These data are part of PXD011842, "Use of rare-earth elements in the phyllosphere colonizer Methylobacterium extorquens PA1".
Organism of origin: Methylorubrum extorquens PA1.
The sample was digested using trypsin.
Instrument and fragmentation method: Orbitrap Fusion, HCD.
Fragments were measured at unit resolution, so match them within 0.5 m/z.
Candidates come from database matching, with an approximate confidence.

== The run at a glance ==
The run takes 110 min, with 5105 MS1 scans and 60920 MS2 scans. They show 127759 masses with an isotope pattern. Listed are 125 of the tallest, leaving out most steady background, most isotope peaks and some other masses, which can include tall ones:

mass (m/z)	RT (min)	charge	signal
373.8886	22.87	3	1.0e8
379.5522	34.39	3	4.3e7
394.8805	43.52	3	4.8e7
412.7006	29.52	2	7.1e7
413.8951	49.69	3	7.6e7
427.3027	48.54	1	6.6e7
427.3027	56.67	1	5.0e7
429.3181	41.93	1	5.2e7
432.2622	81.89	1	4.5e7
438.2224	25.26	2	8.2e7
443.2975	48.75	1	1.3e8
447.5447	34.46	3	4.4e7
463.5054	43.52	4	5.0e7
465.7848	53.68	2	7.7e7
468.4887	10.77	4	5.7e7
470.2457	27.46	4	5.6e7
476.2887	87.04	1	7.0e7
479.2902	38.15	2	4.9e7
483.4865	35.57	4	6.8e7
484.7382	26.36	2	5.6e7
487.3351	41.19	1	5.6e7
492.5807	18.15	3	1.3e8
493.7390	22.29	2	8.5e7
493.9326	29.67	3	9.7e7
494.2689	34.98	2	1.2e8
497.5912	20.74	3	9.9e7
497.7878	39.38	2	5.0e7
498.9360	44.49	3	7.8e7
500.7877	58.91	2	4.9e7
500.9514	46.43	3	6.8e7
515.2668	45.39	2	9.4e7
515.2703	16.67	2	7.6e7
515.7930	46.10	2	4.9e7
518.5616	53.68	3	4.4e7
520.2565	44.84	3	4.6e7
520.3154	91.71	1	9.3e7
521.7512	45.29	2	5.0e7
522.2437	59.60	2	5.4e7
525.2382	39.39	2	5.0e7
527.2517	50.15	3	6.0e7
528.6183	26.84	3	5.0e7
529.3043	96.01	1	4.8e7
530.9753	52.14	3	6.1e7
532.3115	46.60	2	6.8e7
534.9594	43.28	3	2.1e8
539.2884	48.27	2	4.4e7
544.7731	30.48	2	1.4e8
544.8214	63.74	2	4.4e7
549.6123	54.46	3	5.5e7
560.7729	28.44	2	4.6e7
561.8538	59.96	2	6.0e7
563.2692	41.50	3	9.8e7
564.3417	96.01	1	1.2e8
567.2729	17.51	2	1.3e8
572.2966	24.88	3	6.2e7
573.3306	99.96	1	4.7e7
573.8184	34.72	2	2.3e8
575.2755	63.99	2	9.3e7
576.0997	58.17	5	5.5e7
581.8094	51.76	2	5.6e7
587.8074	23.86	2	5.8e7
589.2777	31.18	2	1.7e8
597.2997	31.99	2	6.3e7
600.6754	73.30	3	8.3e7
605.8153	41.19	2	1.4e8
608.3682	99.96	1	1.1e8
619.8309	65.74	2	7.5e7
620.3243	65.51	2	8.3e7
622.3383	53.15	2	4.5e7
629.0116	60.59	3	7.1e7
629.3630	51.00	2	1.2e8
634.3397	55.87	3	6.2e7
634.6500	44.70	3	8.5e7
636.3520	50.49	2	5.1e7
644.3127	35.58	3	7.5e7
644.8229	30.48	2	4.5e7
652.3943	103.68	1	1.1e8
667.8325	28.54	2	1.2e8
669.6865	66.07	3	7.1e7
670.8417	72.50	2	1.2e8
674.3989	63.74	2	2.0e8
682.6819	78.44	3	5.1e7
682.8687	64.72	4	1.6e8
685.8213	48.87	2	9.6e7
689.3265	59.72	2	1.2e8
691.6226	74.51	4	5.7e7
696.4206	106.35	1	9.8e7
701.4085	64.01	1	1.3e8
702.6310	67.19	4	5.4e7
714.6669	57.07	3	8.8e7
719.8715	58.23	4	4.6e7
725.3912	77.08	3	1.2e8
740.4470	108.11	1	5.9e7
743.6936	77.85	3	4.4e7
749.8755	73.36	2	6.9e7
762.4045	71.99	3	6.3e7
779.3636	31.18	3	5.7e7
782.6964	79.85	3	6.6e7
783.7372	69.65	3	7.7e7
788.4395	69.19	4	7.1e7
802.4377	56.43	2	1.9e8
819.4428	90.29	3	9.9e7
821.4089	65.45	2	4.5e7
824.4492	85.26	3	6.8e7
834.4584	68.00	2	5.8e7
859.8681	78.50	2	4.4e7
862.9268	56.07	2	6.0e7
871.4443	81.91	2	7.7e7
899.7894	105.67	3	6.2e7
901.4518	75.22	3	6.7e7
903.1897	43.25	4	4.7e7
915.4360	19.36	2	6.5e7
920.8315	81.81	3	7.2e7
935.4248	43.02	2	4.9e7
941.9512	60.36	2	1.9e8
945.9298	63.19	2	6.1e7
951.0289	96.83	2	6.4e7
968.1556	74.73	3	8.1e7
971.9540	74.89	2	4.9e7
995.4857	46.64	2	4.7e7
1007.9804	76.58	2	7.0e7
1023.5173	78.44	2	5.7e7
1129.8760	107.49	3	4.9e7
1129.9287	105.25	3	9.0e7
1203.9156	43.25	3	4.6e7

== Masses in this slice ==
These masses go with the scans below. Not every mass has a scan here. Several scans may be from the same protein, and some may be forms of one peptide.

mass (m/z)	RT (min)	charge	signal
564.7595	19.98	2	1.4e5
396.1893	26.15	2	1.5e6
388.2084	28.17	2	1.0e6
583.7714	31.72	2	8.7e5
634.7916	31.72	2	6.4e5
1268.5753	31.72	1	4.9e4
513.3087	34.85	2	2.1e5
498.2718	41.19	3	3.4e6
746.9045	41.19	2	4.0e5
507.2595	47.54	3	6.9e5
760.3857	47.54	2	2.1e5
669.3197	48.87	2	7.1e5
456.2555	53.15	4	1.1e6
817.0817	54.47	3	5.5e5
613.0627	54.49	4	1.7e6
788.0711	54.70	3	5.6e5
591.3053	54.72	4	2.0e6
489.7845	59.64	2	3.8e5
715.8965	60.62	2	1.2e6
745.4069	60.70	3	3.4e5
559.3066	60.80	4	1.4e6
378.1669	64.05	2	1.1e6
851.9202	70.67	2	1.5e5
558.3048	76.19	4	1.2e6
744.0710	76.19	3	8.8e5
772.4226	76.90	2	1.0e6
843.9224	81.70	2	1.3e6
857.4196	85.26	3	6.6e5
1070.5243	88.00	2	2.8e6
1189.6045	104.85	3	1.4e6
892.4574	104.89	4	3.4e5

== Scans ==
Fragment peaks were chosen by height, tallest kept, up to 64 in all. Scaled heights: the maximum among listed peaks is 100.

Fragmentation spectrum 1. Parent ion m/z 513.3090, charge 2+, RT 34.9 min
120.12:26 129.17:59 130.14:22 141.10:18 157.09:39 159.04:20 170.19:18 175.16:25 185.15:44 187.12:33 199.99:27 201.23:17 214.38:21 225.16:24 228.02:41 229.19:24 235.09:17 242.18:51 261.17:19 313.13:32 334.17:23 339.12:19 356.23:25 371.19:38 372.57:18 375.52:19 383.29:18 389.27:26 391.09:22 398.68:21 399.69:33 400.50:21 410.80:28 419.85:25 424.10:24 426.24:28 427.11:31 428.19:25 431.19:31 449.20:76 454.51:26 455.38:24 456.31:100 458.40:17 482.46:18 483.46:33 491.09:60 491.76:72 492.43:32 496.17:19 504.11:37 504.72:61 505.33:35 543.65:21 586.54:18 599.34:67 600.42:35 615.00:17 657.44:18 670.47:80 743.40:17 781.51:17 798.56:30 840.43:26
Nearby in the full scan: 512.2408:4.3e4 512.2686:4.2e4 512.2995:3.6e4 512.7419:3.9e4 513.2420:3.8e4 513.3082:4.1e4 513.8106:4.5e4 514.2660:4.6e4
Proposed peptides:
1. (+43.01)-ALQAPLKNK (confidence 80%)
Source protein: OsmC family protein (BK022_15310, A0A1S1NZ19, Methylorubrum extorquens), if the peptide is right
Labelled peaks:
ion	m/z
y(8)++	456.31
y(6)	670.47
y(5)	599.34
b(2)	228.02
y(3)-H2O	371.19
parent-H2O++	504.11
y(5) isotope	600.42
y(7)++	399.69
b(4)	427.11
y(7)	798.56
a(2)	199.99
y(3)	389.27
b(3)	356.23
y(2)	261.17
b(3)-NH3	339.12

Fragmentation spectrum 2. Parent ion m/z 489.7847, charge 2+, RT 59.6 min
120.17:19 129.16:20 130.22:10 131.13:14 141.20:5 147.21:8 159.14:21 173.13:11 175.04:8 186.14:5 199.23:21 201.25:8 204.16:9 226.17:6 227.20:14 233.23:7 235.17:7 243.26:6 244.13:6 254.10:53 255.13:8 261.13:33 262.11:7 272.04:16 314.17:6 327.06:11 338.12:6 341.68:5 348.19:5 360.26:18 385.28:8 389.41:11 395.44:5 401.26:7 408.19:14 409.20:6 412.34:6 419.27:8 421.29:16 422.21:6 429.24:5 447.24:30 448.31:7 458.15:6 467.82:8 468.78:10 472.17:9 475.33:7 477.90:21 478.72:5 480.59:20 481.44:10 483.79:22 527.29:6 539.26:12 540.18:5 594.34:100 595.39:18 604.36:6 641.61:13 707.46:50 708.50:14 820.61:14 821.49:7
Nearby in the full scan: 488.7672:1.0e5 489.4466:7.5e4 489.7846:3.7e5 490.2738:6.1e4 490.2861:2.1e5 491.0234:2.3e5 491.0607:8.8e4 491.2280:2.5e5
Proposed peptides:
1. ASLLFSVGGK (confidence 99%)
Source protein: Pyridoxamine 5'-phosphate oxidase-related FMN-binding (Mchl_1401, B7KR77, Methylorubrum extorquens)
Labelled peaks:
ion	m/z
y(6)	594.34
b(3)-H2O	254.10
y(7)	707.46
y(3)	261.13
y(5)	447.24
b(2)	159.14
y(1)-H2O	129.16
Imm-F	120.17
y(4)	360.26
y(6) isotope	595.39
b(3)	272.04
y(8)	820.61
y(7) isotope	708.50
a(2)	131.13
y(2)	204.16
b(4)	385.28
y(1)	147.21
y(8) isotope	821.49
y(5) isotope	448.31
y(3)-H2O	243.26
y(5)-H2O	429.24
b(2)-H2O	141.20
y(2)-H2O	186.14

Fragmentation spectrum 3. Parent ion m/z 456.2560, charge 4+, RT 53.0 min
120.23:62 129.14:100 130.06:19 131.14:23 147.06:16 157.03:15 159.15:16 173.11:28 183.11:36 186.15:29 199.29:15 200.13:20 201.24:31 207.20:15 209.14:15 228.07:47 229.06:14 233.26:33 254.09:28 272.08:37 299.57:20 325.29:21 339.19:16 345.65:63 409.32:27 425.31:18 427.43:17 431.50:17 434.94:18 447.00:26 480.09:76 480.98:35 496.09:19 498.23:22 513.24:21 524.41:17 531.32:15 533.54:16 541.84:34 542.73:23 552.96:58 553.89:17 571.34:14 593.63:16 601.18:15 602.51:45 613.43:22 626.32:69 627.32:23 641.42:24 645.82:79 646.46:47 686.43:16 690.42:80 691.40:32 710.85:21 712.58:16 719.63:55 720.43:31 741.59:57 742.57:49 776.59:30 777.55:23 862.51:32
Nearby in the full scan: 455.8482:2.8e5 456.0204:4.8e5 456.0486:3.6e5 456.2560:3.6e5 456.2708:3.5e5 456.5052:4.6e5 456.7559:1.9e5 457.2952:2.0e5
Proposed peptides:
1. ASLLFSVGGKGDPLAHPR (confidence 99%)
Source protein: Pyridoxamine 5'-phosphate oxidase-related FMN-binding (Mchl_1401, B7KR77, Methylorubrum extorquens)
Labelled peaks:
ion	m/z
y(6)	690.42
y(13)++	645.82
y(4)	480.09
y(6)++	345.65
Imm-F	120.23
y(11)++	552.96
y(14)++	719.63
y(12)++	602.51
y(2) or b(3)	272.08
y(6) isotope	691.40
y(8)	862.51
b(3)-H2O or y(2)-H2O	254.09
y(3)	409.32
y(9)++	496.09
y(10)++	524.41
b(2)	159.15
b(6)-H2O	601.18
y(1)-H2O	157.03

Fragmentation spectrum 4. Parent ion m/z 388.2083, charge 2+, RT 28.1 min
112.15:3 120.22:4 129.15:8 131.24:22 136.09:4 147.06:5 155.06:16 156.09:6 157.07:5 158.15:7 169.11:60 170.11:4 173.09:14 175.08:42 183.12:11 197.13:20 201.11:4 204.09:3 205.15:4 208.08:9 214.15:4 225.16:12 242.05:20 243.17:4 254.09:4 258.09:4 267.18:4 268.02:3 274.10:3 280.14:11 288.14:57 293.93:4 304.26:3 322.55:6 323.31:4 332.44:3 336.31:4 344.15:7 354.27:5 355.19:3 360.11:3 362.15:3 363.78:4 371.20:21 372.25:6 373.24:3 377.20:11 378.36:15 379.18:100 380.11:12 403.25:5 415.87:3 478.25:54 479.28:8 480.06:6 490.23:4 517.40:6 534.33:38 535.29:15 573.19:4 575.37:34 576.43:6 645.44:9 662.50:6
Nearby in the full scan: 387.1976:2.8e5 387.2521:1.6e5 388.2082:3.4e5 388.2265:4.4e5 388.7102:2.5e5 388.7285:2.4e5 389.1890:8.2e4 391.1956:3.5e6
Proposed peptides:
1. EAPVGFR (confidence 99%)
Source protein: OsmC family protein (BK022_15310, A0A1S1NZ19, Methylorubrum extorquens)
Labelled peaks:
ion	m/z
y(5)++	288.14
y(4)	478.25
y(1)	175.08
y(5)	575.37
a(2)	173.09
b(2)-H2O	183.12
b(3)-H2O	280.14
y(4) isotope	479.28
y(5) isotope	576.43
b(2)	201.11
y(3)-NH3	362.15

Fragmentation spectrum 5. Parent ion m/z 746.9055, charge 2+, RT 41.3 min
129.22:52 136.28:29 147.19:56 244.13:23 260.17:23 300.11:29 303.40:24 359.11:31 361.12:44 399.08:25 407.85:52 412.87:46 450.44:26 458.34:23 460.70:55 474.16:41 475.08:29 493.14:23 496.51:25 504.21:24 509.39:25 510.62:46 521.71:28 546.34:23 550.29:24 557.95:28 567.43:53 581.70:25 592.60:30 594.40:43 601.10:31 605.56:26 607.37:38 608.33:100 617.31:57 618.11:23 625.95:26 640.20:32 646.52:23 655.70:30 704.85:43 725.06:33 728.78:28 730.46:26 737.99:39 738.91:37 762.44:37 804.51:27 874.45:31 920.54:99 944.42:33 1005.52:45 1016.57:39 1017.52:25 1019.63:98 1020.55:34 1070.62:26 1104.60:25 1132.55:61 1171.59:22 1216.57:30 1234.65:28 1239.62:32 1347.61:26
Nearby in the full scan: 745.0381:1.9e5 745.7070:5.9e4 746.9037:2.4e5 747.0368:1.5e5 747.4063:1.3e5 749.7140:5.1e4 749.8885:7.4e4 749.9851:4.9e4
Proposed peptides:
1. YRETPDSAVITLK (confidence 99%)
Source protein: OsmC family protein (BK022_15310, A0A1S1NZ19, Methylorubrum extorquens)
Labelled peaks:
ion	m/z
b(8)	920.54
b(9)	1019.63
b(10)	1132.55
y(1)	147.19
y(1)-H2O	129.22
y(3)	361.12
y(4)	474.16
parent-H2O++	737.99
b(6)	762.44
b(9) isotope	1020.55
a(10)	1104.60
b(2)-NH3	303.40
b(4)	550.29
y(2)	260.17

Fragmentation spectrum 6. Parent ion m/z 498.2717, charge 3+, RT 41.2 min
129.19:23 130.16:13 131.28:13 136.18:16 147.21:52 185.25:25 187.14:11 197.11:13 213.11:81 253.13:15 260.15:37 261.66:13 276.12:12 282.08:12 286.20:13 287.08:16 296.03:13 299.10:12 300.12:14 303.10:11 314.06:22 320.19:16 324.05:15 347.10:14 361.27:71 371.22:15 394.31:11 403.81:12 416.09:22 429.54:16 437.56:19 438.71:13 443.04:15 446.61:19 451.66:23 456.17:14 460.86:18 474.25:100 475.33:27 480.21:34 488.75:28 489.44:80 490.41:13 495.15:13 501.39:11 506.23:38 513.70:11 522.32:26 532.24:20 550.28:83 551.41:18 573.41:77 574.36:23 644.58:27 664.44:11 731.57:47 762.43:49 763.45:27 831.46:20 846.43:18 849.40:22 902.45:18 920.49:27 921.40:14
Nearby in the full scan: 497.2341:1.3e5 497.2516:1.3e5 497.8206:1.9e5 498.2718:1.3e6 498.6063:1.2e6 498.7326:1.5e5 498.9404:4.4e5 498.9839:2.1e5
The same neutral mass as scan 5, in a different charge state and at about the same time. Shared peaks include scan 5's b(4), b(6), b(8), y(1), y(2), y(3) and y(4).
Proposed peptides:
1. YRETPDSAVITLK (confidence 99%)
Source protein: OsmC family protein (BK022_15310, A0A1S1NZ19, Methylorubrum extorquens)
Labelled peaks:
ion	m/z
y(4)	474.25
b(4)	550.28
y(5)	573.41
y(3)	361.27
y(1)	147.21
b(6)	762.43
y(7)	731.57
y(2)	260.15
b(8)	920.49
y(4) isotope	475.33
b(6) isotope	763.45
y(6)	644.58
y(5) isotope	574.36
b(7)	849.40
b(4)-H2O	532.24
b(8)++	460.86
b(4) isotope	551.41
y(8)	846.43
Imm-Y	136.18
b(2)	320.19
b(8) isotope	921.40

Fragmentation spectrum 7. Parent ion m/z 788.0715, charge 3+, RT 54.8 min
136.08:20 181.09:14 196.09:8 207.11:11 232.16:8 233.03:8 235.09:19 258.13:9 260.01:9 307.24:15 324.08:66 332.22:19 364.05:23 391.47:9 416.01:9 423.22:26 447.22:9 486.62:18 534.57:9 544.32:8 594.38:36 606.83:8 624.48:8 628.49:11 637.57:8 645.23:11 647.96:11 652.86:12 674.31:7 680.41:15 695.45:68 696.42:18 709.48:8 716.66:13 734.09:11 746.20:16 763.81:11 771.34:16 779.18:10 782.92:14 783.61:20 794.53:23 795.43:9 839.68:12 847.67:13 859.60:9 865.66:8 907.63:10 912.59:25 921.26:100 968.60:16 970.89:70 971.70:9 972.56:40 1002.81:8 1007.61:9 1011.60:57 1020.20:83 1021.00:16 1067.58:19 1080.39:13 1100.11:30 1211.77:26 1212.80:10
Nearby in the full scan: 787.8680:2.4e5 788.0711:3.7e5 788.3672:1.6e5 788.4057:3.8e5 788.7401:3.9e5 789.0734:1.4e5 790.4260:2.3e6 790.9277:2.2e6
Proposed peptides:
1. YC(+57.02)VVFQTLNHKPELSVNASR (confidence 99%)
Source protein: OsmC family protein (BK022_15310, A0A1S1NZ19, Methylorubrum extorquens)
Labelled peaks:
ion	m/z
y(16)++	921.26
y(18)++	1020.20
y(17)++	970.89
b(2)	324.08
b(8)	1011.60
y(9)	972.56
y(19)++	1100.11
b(3)	423.22
y(14)++	783.61
Imm-Y	136.08
y(7)	746.20
y(15)++	847.67
y(4)	447.22
b(14)++	865.66

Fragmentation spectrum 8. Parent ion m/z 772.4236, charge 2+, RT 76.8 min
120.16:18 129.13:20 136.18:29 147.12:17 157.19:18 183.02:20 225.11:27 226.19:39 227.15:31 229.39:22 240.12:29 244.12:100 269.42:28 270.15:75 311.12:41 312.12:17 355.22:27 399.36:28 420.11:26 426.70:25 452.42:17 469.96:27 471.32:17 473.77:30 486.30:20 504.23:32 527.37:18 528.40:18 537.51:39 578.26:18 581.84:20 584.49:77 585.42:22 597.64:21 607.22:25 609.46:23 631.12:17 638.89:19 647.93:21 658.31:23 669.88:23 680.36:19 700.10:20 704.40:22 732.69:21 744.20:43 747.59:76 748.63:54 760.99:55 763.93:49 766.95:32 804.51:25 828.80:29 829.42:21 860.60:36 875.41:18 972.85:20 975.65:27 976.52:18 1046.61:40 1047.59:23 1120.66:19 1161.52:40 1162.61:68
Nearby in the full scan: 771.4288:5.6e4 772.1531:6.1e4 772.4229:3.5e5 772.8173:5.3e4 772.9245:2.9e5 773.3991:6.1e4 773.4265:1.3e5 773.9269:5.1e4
Proposed peptides:
1. VGLLDADIYGPSVPK (confidence 99%)
Source protein: Iron-sulfur cluster carrier protein (Mchl_5025, B7KTZ9, Methylorubrum extorquens)
Labelled peaks:
ion	m/z
y(2)	244.12
y(6)	584.49
y(7)	747.59
b(3)	270.15
y(10)	1046.61
y(11)	1161.52
y(2)-H2O	226.19
y(8)	860.60
Imm-Y	136.18
a(4)	355.22
y(9)	975.65
y(10) isotope	1047.59
y(6) isotope	585.42
a(2) or y(1)-H2O	129.13
b(2)	157.19
y(5)	527.37
y(9) isotope	976.52
y(1)	147.12

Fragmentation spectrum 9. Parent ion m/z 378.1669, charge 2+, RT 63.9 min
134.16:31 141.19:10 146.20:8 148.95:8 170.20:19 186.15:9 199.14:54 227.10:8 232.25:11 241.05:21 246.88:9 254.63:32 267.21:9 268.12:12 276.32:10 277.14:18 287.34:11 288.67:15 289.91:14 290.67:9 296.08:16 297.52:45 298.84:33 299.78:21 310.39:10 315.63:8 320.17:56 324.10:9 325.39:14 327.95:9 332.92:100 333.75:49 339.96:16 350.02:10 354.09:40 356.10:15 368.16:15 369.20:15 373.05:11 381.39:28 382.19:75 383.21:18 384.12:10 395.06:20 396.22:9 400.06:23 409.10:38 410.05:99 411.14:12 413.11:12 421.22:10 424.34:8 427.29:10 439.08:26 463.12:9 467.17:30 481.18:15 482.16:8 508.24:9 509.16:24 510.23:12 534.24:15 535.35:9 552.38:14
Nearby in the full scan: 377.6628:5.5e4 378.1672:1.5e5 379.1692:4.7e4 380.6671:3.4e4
Proposed peptides: none found

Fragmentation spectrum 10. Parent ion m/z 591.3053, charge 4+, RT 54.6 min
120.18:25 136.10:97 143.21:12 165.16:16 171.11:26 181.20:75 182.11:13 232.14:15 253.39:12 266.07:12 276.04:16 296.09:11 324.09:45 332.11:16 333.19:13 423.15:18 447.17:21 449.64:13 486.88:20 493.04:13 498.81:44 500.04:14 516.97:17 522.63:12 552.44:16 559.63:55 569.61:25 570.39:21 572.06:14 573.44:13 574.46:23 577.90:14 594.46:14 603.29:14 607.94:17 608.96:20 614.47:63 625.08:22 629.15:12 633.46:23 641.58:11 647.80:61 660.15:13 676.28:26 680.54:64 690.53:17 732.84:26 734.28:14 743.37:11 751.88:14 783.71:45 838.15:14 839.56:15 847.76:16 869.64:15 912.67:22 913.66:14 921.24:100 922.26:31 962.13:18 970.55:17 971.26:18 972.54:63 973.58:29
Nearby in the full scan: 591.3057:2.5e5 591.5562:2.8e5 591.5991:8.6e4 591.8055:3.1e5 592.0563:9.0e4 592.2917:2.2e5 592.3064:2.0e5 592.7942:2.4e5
Same neutral mass as scan 7, in a different charge state and at about the same time. The peaks in common include scan 7's b(2), b(3), y(4), y(9), y(14)++, y(15)++, y(16)++ and y(17)++.
Proposed peptides:
1. YC(+57.02)VVFQTLNHKPELSVNASR (confidence 99%)
Source protein: OsmC family protein (BK022_15310, A0A1S1NZ19, Methylorubrum extorquens)
Labelled peaks:
ion	m/z
y(16)++	921.24
Imm-Y	136.10
y(18)+++	680.54
y(16)+++	614.47
y(9)	972.54
y(17)+++	647.80
b(2)	324.09
y(14)++	783.71
y(9) isotope	973.58
y(12)++	676.28
y(13)++	732.84
Imm-F	120.18
y(6)	633.46
y(4)	447.17
y(9)++	486.88
b(3)	423.15
y(17)++	970.55
y(15)++	847.76
a(2)	296.09

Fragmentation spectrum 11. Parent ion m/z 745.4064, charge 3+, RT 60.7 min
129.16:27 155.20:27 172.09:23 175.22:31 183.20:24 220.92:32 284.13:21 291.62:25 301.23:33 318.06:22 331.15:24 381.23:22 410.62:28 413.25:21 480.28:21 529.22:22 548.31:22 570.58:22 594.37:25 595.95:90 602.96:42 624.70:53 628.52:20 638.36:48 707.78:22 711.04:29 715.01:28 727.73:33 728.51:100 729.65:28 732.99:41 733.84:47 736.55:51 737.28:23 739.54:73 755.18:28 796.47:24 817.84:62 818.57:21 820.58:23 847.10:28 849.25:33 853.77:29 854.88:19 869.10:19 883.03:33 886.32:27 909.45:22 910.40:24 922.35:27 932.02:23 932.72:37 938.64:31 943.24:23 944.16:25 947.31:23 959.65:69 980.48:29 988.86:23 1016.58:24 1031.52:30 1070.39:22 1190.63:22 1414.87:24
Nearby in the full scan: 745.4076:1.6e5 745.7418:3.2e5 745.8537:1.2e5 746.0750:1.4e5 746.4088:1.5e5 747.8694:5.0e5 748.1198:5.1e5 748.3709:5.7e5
Proposed peptides:
1. RRPAEPLPASEAPFDAIGLAR (confidence 99%)
Source protein: Pyridoxamine 5'-phosphate oxidase-related FMN-binding (Mchl_1401, B7KR77, Methylorubrum extorquens)
Labelled peaks:
ion	m/z
parent-H2O+++	739.54
y(9)	959.65
b(15)++	817.84
b(12)++	638.36
b(11)++	602.96
b(18)++	938.64
y(1)	175.22
b(16)++	853.77
a(1)	129.16
b(17)++	910.40
y(14)	1414.87
b(7)	820.58
y(5)	529.22
y(9)++	480.28

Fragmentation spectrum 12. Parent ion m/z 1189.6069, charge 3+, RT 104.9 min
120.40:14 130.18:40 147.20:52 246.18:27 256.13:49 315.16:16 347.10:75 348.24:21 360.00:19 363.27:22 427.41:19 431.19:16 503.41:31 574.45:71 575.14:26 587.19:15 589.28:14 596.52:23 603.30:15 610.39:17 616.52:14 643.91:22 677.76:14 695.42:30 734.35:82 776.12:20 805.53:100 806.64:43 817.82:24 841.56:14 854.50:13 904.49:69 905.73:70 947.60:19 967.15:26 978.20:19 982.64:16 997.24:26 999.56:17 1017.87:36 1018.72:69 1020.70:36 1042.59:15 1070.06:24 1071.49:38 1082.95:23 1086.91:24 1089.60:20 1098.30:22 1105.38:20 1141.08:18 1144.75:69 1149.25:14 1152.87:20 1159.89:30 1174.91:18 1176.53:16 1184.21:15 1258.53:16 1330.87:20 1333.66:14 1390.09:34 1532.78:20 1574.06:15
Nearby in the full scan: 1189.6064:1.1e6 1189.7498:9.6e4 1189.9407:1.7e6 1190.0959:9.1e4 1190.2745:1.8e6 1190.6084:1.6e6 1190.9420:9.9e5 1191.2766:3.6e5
Proposed peptides:
1. ALAVAGLHPATGGSGAELC(+57.02)SGDMLLEALVAC(+57.02)AGVTVK (confidence 90%)
Source protein: OsmC family protein (BK022_15310, A0A1S1NZ19, Methylorubrum extorquens)
Labelled peaks:
ion	m/z
y(8)	805.53
y(7)	734.35
y(3)	347.10
y(6)	574.45
y(9)	904.49
y(1)	147.20
b(3)	256.13
y(8) isotope	806.64
y(10)	1017.87
y(5)	503.41
y(2)	246.18
b(22)++	997.24
b(7)	596.52
y(13)	1330.87
b(32)++	1532.78
y(10)-H2O	999.56
b(18)	1574.06
y(27)++	1333.66

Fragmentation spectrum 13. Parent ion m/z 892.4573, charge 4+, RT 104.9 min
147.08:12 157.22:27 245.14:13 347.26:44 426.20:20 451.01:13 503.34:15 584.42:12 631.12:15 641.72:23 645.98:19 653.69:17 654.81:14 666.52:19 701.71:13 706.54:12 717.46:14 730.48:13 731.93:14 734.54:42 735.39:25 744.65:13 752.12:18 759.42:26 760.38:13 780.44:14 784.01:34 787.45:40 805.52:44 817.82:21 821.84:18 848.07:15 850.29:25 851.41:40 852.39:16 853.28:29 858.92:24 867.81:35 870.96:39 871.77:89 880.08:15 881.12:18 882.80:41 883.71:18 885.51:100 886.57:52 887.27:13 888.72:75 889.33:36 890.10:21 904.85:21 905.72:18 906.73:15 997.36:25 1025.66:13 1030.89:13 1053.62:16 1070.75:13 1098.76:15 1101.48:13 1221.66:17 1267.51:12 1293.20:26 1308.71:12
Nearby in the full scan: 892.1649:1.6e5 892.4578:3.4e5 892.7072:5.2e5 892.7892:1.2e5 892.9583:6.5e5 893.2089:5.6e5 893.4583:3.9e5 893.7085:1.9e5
The same neutral mass as scan 12, in a different charge state and at about the same time. Shared peaks include scan 12's y(1), y(3), y(5), y(7) and y(8).
Proposed peptides:
1. ALAVAGLHPATGGSGAELC(+57.02)SGDMLLEALVAC(+57.02)AGVTVK (confidence 90%)
Source protein: OsmC family protein (BK022_15310, A0A1S1NZ19, Methylorubrum extorquens)
Labelled peaks:
ion	m/z
y(8)	805.52
y(3)	347.26
y(7)	734.54
b(18)++	787.45
b(19)++	867.81
a(2)	157.22
y(7) isotope	735.39
b(5)	426.20
b(13)-H2O or y(34)-H2O+++	1098.76
y(5)	503.34
b(15)++	631.12
y(7)-NH3	717.46
y(11)-H2O	1070.75
y(1)	147.08

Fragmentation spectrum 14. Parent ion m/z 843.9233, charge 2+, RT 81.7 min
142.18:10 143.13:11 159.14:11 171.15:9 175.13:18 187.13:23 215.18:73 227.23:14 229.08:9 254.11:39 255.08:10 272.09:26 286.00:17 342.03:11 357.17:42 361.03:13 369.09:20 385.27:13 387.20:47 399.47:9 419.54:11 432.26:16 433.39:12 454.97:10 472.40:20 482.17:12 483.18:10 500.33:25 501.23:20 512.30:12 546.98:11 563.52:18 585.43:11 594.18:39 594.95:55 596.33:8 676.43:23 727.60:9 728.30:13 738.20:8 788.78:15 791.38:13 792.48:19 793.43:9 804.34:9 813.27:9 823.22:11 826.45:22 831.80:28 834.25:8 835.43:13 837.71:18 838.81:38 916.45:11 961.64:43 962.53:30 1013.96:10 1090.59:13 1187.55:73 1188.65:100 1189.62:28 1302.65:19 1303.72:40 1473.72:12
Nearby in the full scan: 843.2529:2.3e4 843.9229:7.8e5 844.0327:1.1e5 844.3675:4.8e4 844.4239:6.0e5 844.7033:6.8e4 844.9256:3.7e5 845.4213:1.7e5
Proposed peptides:
1. LTGLDPEGLDLMAGER (confidence 99%)
Source protein: Pyridoxamine 5'-phosphate oxidase-related FMN-binding (Mchl_1401, B7KR77, Methylorubrum extorquens)
Labelled peaks:
ion	m/z
y(11)	1187.55
b(2)	215.18
y(9)	961.64
y(11)++	594.18
b(3)-H2O	254.11
y(9) isotope	962.53
b(3)	272.09
b(5)	500.33
y(6)	676.43
a(2)	187.13
a(5) or y(9)-H2O++	472.40
y(12)	1302.65
y(1)	175.13
y(4)	432.26
y(10)	1090.59
y(7)	791.38
b(4)	385.27

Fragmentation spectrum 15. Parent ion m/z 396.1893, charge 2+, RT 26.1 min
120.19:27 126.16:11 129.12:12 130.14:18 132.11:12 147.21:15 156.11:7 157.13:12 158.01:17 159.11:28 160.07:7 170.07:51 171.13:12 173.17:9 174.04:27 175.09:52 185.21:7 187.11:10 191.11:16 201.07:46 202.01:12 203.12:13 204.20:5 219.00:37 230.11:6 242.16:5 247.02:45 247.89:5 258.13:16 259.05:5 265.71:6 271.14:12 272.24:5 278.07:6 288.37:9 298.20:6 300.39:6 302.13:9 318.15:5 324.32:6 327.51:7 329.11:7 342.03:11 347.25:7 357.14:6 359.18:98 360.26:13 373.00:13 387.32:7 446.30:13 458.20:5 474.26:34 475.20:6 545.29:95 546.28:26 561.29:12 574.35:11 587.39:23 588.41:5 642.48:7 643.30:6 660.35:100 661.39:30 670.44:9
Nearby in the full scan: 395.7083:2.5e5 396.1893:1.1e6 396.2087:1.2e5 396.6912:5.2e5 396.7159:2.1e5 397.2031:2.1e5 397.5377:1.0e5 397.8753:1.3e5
Proposed peptides:
1. MDADALR (confidence 99%)
Source protein: OsmC family protein (BK022_15310, A0A1S1NZ19, Methylorubrum extorquens)
Labelled peaks:
ion	m/z
y(6)	660.35
y(3)	359.18
y(5)	545.29
y(1)	175.09
b(2)	247.02
a(2)	219.00
y(4)	474.26
y(6) isotope	661.39
y(5) isotope	546.28
y(3) isotope	360.26
y(2)-NH3	271.14
y(1)-H2O	157.13
parent-H2O++	387.32
y(4) isotope	475.20
b(3)	318.15

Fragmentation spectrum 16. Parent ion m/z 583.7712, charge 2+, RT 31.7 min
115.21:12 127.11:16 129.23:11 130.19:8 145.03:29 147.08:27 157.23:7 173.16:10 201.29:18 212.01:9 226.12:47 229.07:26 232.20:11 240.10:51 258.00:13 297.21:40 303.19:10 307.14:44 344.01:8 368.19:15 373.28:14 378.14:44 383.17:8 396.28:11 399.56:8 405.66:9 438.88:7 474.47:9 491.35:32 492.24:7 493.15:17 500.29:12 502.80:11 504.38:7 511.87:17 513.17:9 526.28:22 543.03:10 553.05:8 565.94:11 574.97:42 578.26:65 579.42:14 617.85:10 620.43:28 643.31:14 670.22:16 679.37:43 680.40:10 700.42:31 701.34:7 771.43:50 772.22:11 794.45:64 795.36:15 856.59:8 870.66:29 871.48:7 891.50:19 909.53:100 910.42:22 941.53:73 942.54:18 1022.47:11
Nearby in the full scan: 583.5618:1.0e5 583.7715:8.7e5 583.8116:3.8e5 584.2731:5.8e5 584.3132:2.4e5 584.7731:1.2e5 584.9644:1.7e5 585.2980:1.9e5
Proposed peptides:
1. GSLDDTSIAC(+57.02)K (confidence 99%)
Source protein: OsmC family protein (BK022_15310, A0A1S1NZ19, Methylorubrum extorquens)
Labelled peaks:
ion	m/z
y(8)	909.53
y(5)	578.26
y(7)	794.45
b(3)-H2O	240.10
b(8)-H2O	771.43
y(3)	378.14
y(2)	307.14
y(6)	679.37
parent-H2O++	574.97
y(4)	491.35
b(2)	145.03
y(1)	147.08
y(8) isotope	910.42
y(9)++	511.87
b(2)-H2O	127.11
y(7) isotope	795.36
b(4)	373.28
y(5) isotope	579.42
b(3)	258.00
y(9)	1022.47
y(6) isotope	680.40
y(4) isotope	492.24

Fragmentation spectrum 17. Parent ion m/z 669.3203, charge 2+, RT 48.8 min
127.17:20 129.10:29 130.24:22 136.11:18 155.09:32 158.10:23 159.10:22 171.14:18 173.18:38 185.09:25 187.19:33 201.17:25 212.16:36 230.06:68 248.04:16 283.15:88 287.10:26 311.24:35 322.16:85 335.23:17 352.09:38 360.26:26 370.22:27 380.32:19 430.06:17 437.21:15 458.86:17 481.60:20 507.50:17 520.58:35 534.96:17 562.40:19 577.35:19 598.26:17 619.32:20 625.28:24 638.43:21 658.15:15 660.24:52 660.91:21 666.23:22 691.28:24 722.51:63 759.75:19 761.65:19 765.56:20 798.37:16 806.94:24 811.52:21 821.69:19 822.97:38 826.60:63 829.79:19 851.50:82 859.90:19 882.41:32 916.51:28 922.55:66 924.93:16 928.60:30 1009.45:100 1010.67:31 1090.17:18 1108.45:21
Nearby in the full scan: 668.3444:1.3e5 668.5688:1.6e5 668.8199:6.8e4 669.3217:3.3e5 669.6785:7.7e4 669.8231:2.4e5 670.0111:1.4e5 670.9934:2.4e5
Proposed peptides:
1. AGTVSAEGDLDFR (confidence 99%)
Source protein: OsmC family protein (BK022_15310, A0A1S1NZ19, Methylorubrum extorquens)
Labelled peaks:
ion	m/z
y(9)	1009.45
y(2)	322.16
y(7)	851.50
b(3)	230.06
y(8)	922.55
y(6)	722.51
parent-H2O++	660.24
b(3)-H2O	212.16
b(4)-H2O	311.24
b(2)	129.10
y(1)-NH3	158.10
y(10)	1108.45
b(7)-H2O	598.26
y(3)	437.21

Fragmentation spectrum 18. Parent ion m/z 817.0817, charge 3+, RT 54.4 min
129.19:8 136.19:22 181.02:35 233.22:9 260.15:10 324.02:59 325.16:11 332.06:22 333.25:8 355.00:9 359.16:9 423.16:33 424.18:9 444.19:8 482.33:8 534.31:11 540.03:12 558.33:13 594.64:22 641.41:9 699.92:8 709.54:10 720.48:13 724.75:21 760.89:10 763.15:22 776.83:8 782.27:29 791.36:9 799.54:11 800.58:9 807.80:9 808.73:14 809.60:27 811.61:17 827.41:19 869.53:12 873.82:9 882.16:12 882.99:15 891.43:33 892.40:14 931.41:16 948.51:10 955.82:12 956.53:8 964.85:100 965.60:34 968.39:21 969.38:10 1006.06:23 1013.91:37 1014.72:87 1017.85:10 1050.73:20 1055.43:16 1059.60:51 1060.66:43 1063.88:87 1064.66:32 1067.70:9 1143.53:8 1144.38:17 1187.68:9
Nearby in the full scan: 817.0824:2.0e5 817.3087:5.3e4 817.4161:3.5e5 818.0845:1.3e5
Against scan 7, the neutral mass is about 87.03 Da heavier. Recurring here: scan 7's b(2) and b(3). Moved by the same mass, divided by the ion's charge: that scan's y(4) to 534.31 (y(5) here), y(9) to 1059.60 (y(10) here), y(14)++ to 827.41 (y(15)++ here), y(15)++ to 891.43 (y(16)++ here), y(16)++ to 964.85 (y(17)++ here).
Proposed peptides:
1. YC(+57.02)VVFQTLNHKPELSVNASRS (confidence 99%)
Source protein: OsmC family protein (BK022_15310, A0A1S1NZ19, Methylorubrum extorquens)
Labelled peaks:
ion	m/z
y(17)++	964.85
y(19)++	1063.88
b(2)	324.02
y(10)	1059.60
y(10) isotope	1060.66
y(18)++	1013.91
b(3)	423.16
y(16)++	891.43
b(20)+++	782.27
y(11)++ or y(16)+++	594.64
y(3)-NH3	332.06
y(15)++	827.41
y(7)	720.48
y(5)	534.31
y(19)+++	709.54
y(11)	1187.68
b(3) isotope	424.18
y(20)++	1143.53

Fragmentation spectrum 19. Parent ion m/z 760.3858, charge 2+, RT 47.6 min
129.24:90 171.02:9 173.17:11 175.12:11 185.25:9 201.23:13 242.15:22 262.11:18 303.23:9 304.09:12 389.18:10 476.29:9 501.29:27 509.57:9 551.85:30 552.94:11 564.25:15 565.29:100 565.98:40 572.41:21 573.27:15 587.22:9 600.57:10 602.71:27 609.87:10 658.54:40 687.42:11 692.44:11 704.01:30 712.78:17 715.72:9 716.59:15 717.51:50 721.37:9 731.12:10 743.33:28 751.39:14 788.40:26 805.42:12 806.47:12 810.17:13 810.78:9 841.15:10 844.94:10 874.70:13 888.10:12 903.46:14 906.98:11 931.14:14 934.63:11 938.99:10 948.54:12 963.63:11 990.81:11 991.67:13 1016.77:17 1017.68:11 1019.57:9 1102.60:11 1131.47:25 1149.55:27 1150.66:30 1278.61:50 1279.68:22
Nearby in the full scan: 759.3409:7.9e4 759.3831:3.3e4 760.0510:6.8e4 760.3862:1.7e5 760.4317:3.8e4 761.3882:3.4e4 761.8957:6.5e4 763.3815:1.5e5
Proposed peptides:
1. LKFDLDTDAPQEK (confidence 99%)
Source protein: OsmC family protein (BK022_15310, A0A1S1NZ19, Methylorubrum extorquens)
Labelled peaks:
ion	m/z
y(1)-H2O	129.24
y(11)	1278.61
y(12)++	704.01
y(4)	501.29
y(7)	788.40
y(10)	1131.47
y(11) isotope	1279.68
b(2)	242.15
y(5)	572.41
y(8)	903.46
parent-H2O++	751.39
b(8)	948.54
a(7)	805.42
y(6)	687.42
b(3)	389.18
a(4)	476.29
b(9)	1019.57

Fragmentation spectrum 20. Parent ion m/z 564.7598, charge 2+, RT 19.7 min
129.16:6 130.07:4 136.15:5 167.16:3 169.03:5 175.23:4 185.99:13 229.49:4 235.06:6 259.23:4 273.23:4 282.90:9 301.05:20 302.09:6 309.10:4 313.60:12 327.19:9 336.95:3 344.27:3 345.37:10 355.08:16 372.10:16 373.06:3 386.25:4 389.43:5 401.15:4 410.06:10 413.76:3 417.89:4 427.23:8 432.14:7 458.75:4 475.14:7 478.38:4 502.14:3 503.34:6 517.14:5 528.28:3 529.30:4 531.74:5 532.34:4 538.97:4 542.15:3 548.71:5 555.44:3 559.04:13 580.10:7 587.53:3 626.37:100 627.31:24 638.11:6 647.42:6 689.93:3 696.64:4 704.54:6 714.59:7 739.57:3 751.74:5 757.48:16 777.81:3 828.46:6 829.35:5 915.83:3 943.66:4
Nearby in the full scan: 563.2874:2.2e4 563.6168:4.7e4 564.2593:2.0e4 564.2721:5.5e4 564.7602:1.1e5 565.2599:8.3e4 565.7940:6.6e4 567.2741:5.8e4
Proposed peptides:
1. ANDAMPPAGER (confidence 99%)
Source protein: Pyridoxamine 5'-phosphate oxidase-related FMN-binding (Mchl_1401, B7KR77, Methylorubrum extorquens)
Labelled peaks:
ion	m/z
y(6)	626.37
y(6) isotope	627.31
b(3)	301.05
y(7)	757.48
b(4)-NH3	355.08
b(4)	372.10
b(2)	185.99
y(6)++	313.60
b(3)-H2O	282.90
y(4)	432.14
b(5)	503.34
y(8)	828.46
b(2)-NH3	169.03
y(1)	175.23
a(3)	273.23
b(4) isotope	373.06

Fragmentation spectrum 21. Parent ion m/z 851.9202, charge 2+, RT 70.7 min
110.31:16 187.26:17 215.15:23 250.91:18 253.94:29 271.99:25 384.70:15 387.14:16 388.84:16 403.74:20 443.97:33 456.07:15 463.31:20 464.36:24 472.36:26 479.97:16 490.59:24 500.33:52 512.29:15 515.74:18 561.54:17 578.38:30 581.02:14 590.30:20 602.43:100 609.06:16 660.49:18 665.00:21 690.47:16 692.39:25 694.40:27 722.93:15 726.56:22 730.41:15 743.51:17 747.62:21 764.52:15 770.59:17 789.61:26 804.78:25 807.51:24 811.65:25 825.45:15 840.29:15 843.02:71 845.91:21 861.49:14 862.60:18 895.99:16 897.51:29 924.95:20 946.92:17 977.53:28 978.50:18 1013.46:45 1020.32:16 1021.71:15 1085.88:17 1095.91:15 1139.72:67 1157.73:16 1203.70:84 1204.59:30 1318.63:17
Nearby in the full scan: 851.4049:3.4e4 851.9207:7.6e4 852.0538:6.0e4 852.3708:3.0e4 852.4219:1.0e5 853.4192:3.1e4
Relative to scan 14, this peptide measures about 15.99 Da heavier. The peaks in common include scan 14's b(2), b(3) and b(5). Shifted by that mass, divided by the ion's charge: scan 14's y(6) to 692.39, y(7) to 807.51, y(9) to 977.53, y(11) to 1203.70, y(11)++ to 602.43.
Proposed peptides:
1. LTGLDPEGLDLM(+15.99)AGER (confidence 90%)
Source protein: Pyridoxamine 5'-phosphate oxidase-related FMN-binding (Mchl_1401, B7KR77, Methylorubrum extorquens)
Labelled peaks:
ion	m/z
y(11)++	602.43
y(11)	1203.70
parent-H2O++	843.02
b(5)	500.33
y(11) isotope	1204.59
y(9)	977.53
a(5)	472.36
b(3)	271.99
y(6)	692.39
y(7)	807.51
b(2)	215.15
b(7)	726.56
y(9) isotope	978.50
y(12)	1318.63
a(2)	187.26

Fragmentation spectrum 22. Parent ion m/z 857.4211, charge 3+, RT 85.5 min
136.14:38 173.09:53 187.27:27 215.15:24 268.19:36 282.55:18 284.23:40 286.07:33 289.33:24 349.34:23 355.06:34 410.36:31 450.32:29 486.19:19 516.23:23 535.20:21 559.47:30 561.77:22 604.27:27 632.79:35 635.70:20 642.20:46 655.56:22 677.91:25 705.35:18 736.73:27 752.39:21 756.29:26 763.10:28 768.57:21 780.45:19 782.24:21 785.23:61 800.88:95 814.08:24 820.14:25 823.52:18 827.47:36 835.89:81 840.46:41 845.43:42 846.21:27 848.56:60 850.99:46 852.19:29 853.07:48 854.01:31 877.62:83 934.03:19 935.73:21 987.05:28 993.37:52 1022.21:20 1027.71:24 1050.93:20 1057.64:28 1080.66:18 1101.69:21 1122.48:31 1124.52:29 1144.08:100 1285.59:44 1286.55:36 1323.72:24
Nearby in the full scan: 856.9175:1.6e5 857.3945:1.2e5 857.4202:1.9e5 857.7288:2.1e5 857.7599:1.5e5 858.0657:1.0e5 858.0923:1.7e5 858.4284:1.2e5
Proposed peptides: no confident match

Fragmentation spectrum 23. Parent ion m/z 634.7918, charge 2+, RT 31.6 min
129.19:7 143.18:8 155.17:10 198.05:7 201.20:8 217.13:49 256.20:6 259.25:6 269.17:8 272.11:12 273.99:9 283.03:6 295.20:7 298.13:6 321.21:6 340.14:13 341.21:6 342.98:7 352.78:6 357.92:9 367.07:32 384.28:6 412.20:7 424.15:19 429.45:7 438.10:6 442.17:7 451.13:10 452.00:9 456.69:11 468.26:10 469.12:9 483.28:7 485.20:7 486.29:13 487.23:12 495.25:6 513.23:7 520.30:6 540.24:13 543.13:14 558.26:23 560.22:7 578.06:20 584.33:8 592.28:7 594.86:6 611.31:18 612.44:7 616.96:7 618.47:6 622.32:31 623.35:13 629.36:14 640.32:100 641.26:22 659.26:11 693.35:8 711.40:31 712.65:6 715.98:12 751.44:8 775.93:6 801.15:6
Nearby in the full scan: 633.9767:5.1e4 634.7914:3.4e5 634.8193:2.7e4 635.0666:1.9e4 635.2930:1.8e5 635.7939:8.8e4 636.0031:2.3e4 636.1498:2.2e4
Proposed peptides:
1. AGSAAEAAPGPDGPT (confidence 99%)
Source protein: Pyridoxamine 5'-phosphate oxidase-related FMN-binding (Mchl_1401, B7KR77, Methylorubrum extorquens)
Labelled peaks:
ion	m/z
y(7)	640.32
y(2)	217.13
y(8)	711.40
b(7)	558.26
y(7) isotope	641.26
b(8)-H2O	611.31
y(6)	543.13
b(8)	629.36
b(7)-H2O	540.24
b(5)-H2O	340.14
y(5)	486.29
y(5)-H2O	468.26
y(3)	273.99
b(4)-H2O	269.17
y(8)-H2O	693.35
b(3)-H2O	198.05
b(2)	129.19
b(8)-H2O isotope	612.44
a(4)	259.25
y(3)-H2O	256.20

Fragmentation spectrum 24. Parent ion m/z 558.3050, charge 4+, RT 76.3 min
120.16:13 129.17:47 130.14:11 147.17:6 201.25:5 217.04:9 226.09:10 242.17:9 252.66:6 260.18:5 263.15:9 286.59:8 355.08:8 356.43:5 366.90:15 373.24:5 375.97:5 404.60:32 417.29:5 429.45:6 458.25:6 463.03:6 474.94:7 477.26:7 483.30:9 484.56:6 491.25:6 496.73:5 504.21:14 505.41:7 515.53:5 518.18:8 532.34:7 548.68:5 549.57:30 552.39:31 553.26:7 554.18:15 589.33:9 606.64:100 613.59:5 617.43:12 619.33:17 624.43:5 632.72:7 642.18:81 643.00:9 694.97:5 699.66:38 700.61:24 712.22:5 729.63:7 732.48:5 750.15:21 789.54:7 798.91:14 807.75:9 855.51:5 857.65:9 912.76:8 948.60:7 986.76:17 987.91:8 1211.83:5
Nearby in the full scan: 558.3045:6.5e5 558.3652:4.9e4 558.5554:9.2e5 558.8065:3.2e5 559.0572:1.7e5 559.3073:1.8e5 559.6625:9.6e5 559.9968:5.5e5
Against scan 19, this peptide measures about 710.43 Da heavier. Shared peaks include scan 19's b(2) and b(8). Moved by the same mass: scan 19's y(4) to 1211.83 (y(10) here).
Proposed peptides:
1. LKFDLDTDAPQEKLDQLLK (confidence 99%)
Source protein: OsmC family protein (BK022_15310, A0A1S1NZ19, Methylorubrum extorquens)
Labelled peaks:
ion	m/z
y(10)++	606.64
y(11)++	642.18
y(1)-H2O	129.17
y(12)++	699.66
y(10)+++	404.60
y(13)++	750.15
b(6)++	366.90
parent-H2O++++	554.18
b(4)	504.21
Imm-F	120.16
b(5)	617.43
y(7)	857.65
y(4)-H2O	483.30
y(14)++	807.75
b(2)	242.17
y(16)-H2O++	912.76
b(8)	948.60
y(6)	729.63
b(8)++	474.94
y(7)++	429.45
y(1)	147.17
y(2)	260.18
y(3)	373.24
y(10)	1211.83
b(6)	732.48
b(7)++	417.29

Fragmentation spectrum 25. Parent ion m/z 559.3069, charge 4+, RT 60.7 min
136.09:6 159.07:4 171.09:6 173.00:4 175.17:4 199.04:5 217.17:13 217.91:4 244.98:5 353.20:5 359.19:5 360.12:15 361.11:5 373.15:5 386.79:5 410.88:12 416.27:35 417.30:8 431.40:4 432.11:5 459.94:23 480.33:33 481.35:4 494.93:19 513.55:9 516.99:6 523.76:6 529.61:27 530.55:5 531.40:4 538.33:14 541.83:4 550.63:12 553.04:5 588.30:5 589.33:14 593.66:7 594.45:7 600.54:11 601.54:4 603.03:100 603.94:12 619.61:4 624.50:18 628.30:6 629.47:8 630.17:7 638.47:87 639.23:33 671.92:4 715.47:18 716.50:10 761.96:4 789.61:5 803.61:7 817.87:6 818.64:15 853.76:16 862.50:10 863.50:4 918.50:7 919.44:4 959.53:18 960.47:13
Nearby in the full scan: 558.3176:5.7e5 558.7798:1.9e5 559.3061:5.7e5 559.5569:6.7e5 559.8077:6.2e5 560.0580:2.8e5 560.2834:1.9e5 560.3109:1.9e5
The same neutral mass as scan 11, at another charge and at about the same time. Shared peaks include scan 11's b(11)++, b(12)++, b(15)++, b(16)++, y(1), y(9) and y(9)++.
Proposed peptides:
1. RRPAEPLPASEAPFDAIGLAR (confidence 99%)
Source protein: Pyridoxamine 5'-phosphate oxidase-related FMN-binding (Mchl_1401, B7KR77, Methylorubrum extorquens)
Labelled peaks:
ion	m/z
b(11)++	603.03
b(12)++	638.47
y(4)	416.27
y(9)++	480.33
b(9)++	494.93
y(7)	715.47
y(9)	959.53
b(16)++	853.76
b(10)++	538.33
y(9) isotope	960.47
b(7)++	410.88
y(6)	600.54
y(7) isotope	716.50
y(8)	862.50
b(12)-H2O++	629.47
y(4) isotope	417.30
b(15)++	817.87
y(3)	359.19
y(8) isotope	863.50
y(6) isotope	601.54
y(1)	175.17

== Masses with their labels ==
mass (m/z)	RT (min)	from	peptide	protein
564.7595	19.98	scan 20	ANDAMPPAGER	Pyridoxamine 5'-phosphate oxidase-related FMN-binding (B7KR77)
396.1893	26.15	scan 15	MDADALR	OsmC family protein (A0A1S1NZ19)
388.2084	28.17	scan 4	EAPVGFR	OsmC family protein (A0A1S1NZ19)
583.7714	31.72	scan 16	GSLDDTSIAC(+57.02)K	OsmC family protein (A0A1S1NZ19)
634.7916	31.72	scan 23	AGSAAEAAPGPDGPT	Pyridoxamine 5'-phosphate oxidase-related FMN-binding (B7KR77)
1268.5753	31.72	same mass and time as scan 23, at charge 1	AGSAAEAAPGPDGPT	Pyridoxamine 5'-phosphate oxidase-related FMN-binding (B7KR77)
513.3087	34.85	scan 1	(+43.01)-ALQAPLKNK (uncertain)	OsmC family protein (A0A1S1NZ19), if the peptide is right
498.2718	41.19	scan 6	YRETPDSAVITLK	OsmC family protein (A0A1S1NZ19)
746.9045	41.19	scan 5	YRETPDSAVITLK	OsmC family protein (A0A1S1NZ19)
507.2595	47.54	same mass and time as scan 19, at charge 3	LKFDLDTDAPQEK	OsmC family protein (A0A1S1NZ19)
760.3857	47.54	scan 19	LKFDLDTDAPQEK	OsmC family protein (A0A1S1NZ19)
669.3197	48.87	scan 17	AGTVSAEGDLDFR	OsmC family protein (A0A1S1NZ19)
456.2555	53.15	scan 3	ASLLFSVGGKGDPLAHPR	Pyridoxamine 5'-phosphate oxidase-related FMN-binding (B7KR77)
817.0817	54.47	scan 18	YC(+57.02)VVFQTLNHKPELSVNASRS	OsmC family protein (A0A1S1NZ19)
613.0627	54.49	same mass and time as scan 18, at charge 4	YC(+57.02)VVFQTLNHKPELSVNASRS	OsmC family protein (A0A1S1NZ19)
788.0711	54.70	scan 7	YC(+57.02)VVFQTLNHKPELSVNASR	OsmC family protein (A0A1S1NZ19)
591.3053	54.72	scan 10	YC(+57.02)VVFQTLNHKPELSVNASR	OsmC family protein (A0A1S1NZ19)
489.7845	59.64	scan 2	ASLLFSVGGK	Pyridoxamine 5'-phosphate oxidase-related FMN-binding (B7KR77)
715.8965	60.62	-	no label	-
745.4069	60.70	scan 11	RRPAEPLPASEAPFDAIGLAR	Pyridoxamine 5'-phosphate oxidase-related FMN-binding (B7KR77)
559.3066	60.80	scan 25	RRPAEPLPASEAPFDAIGLAR	Pyridoxamine 5'-phosphate oxidase-related FMN-binding (B7KR77)
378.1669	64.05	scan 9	no label	-
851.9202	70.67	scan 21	LTGLDPEGLDLM(+15.99)AGER	Pyridoxamine 5'-phosphate oxidase-related FMN-binding (B7KR77)
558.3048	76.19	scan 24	LKFDLDTDAPQEKLDQLLK	OsmC family protein (A0A1S1NZ19)
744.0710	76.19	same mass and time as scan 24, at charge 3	LKFDLDTDAPQEKLDQLLK	OsmC family protein (A0A1S1NZ19)
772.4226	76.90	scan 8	VGLLDADIYGPSVPK	Iron-sulfur cluster carrier protein (B7KTZ9)
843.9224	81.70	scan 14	LTGLDPEGLDLMAGER	Pyridoxamine 5'-phosphate oxidase-related FMN-binding (B7KR77)
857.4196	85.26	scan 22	no label	-
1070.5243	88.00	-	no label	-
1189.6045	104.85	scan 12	ALAVAGLHPATGGSGAELC(+57.02)SGDMLLEALVAC(+57.02)AGVTVK	OsmC family protein (A0A1S1NZ19)
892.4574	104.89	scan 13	ALAVAGLHPATGGSGAELC(+57.02)SGDMLLEALVAC(+57.02)AGVTVK	OsmC family protein (A0A1S1NZ19)

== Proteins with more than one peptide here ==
- Scans 2, 3, 11, 14, 20, 21, 23 and 25: 6 peptides of Pyridoxamine 5'-phosphate oxidase-related FMN-binding (Mchl_1401, B7KR77, Methylorubrum extorquens). These scans cover residues 2-33, 89-106, 213-228 and 257-271 of its 271 residues.
- Scans 4, 5, 6, 7, 10, 12, 13, 15, 16, 17, 18, 19 and 24: 10 peptides of OsmC family protein (BK022_15310, A0A1S1NZ19, Methylorubrum extorquens). These scans cover residues 1-7, 17-29, 32-42, 48-84, 96-108, 116-122, 126-144 and 149-169 of its 169 residues. Scan 1 may belong here too.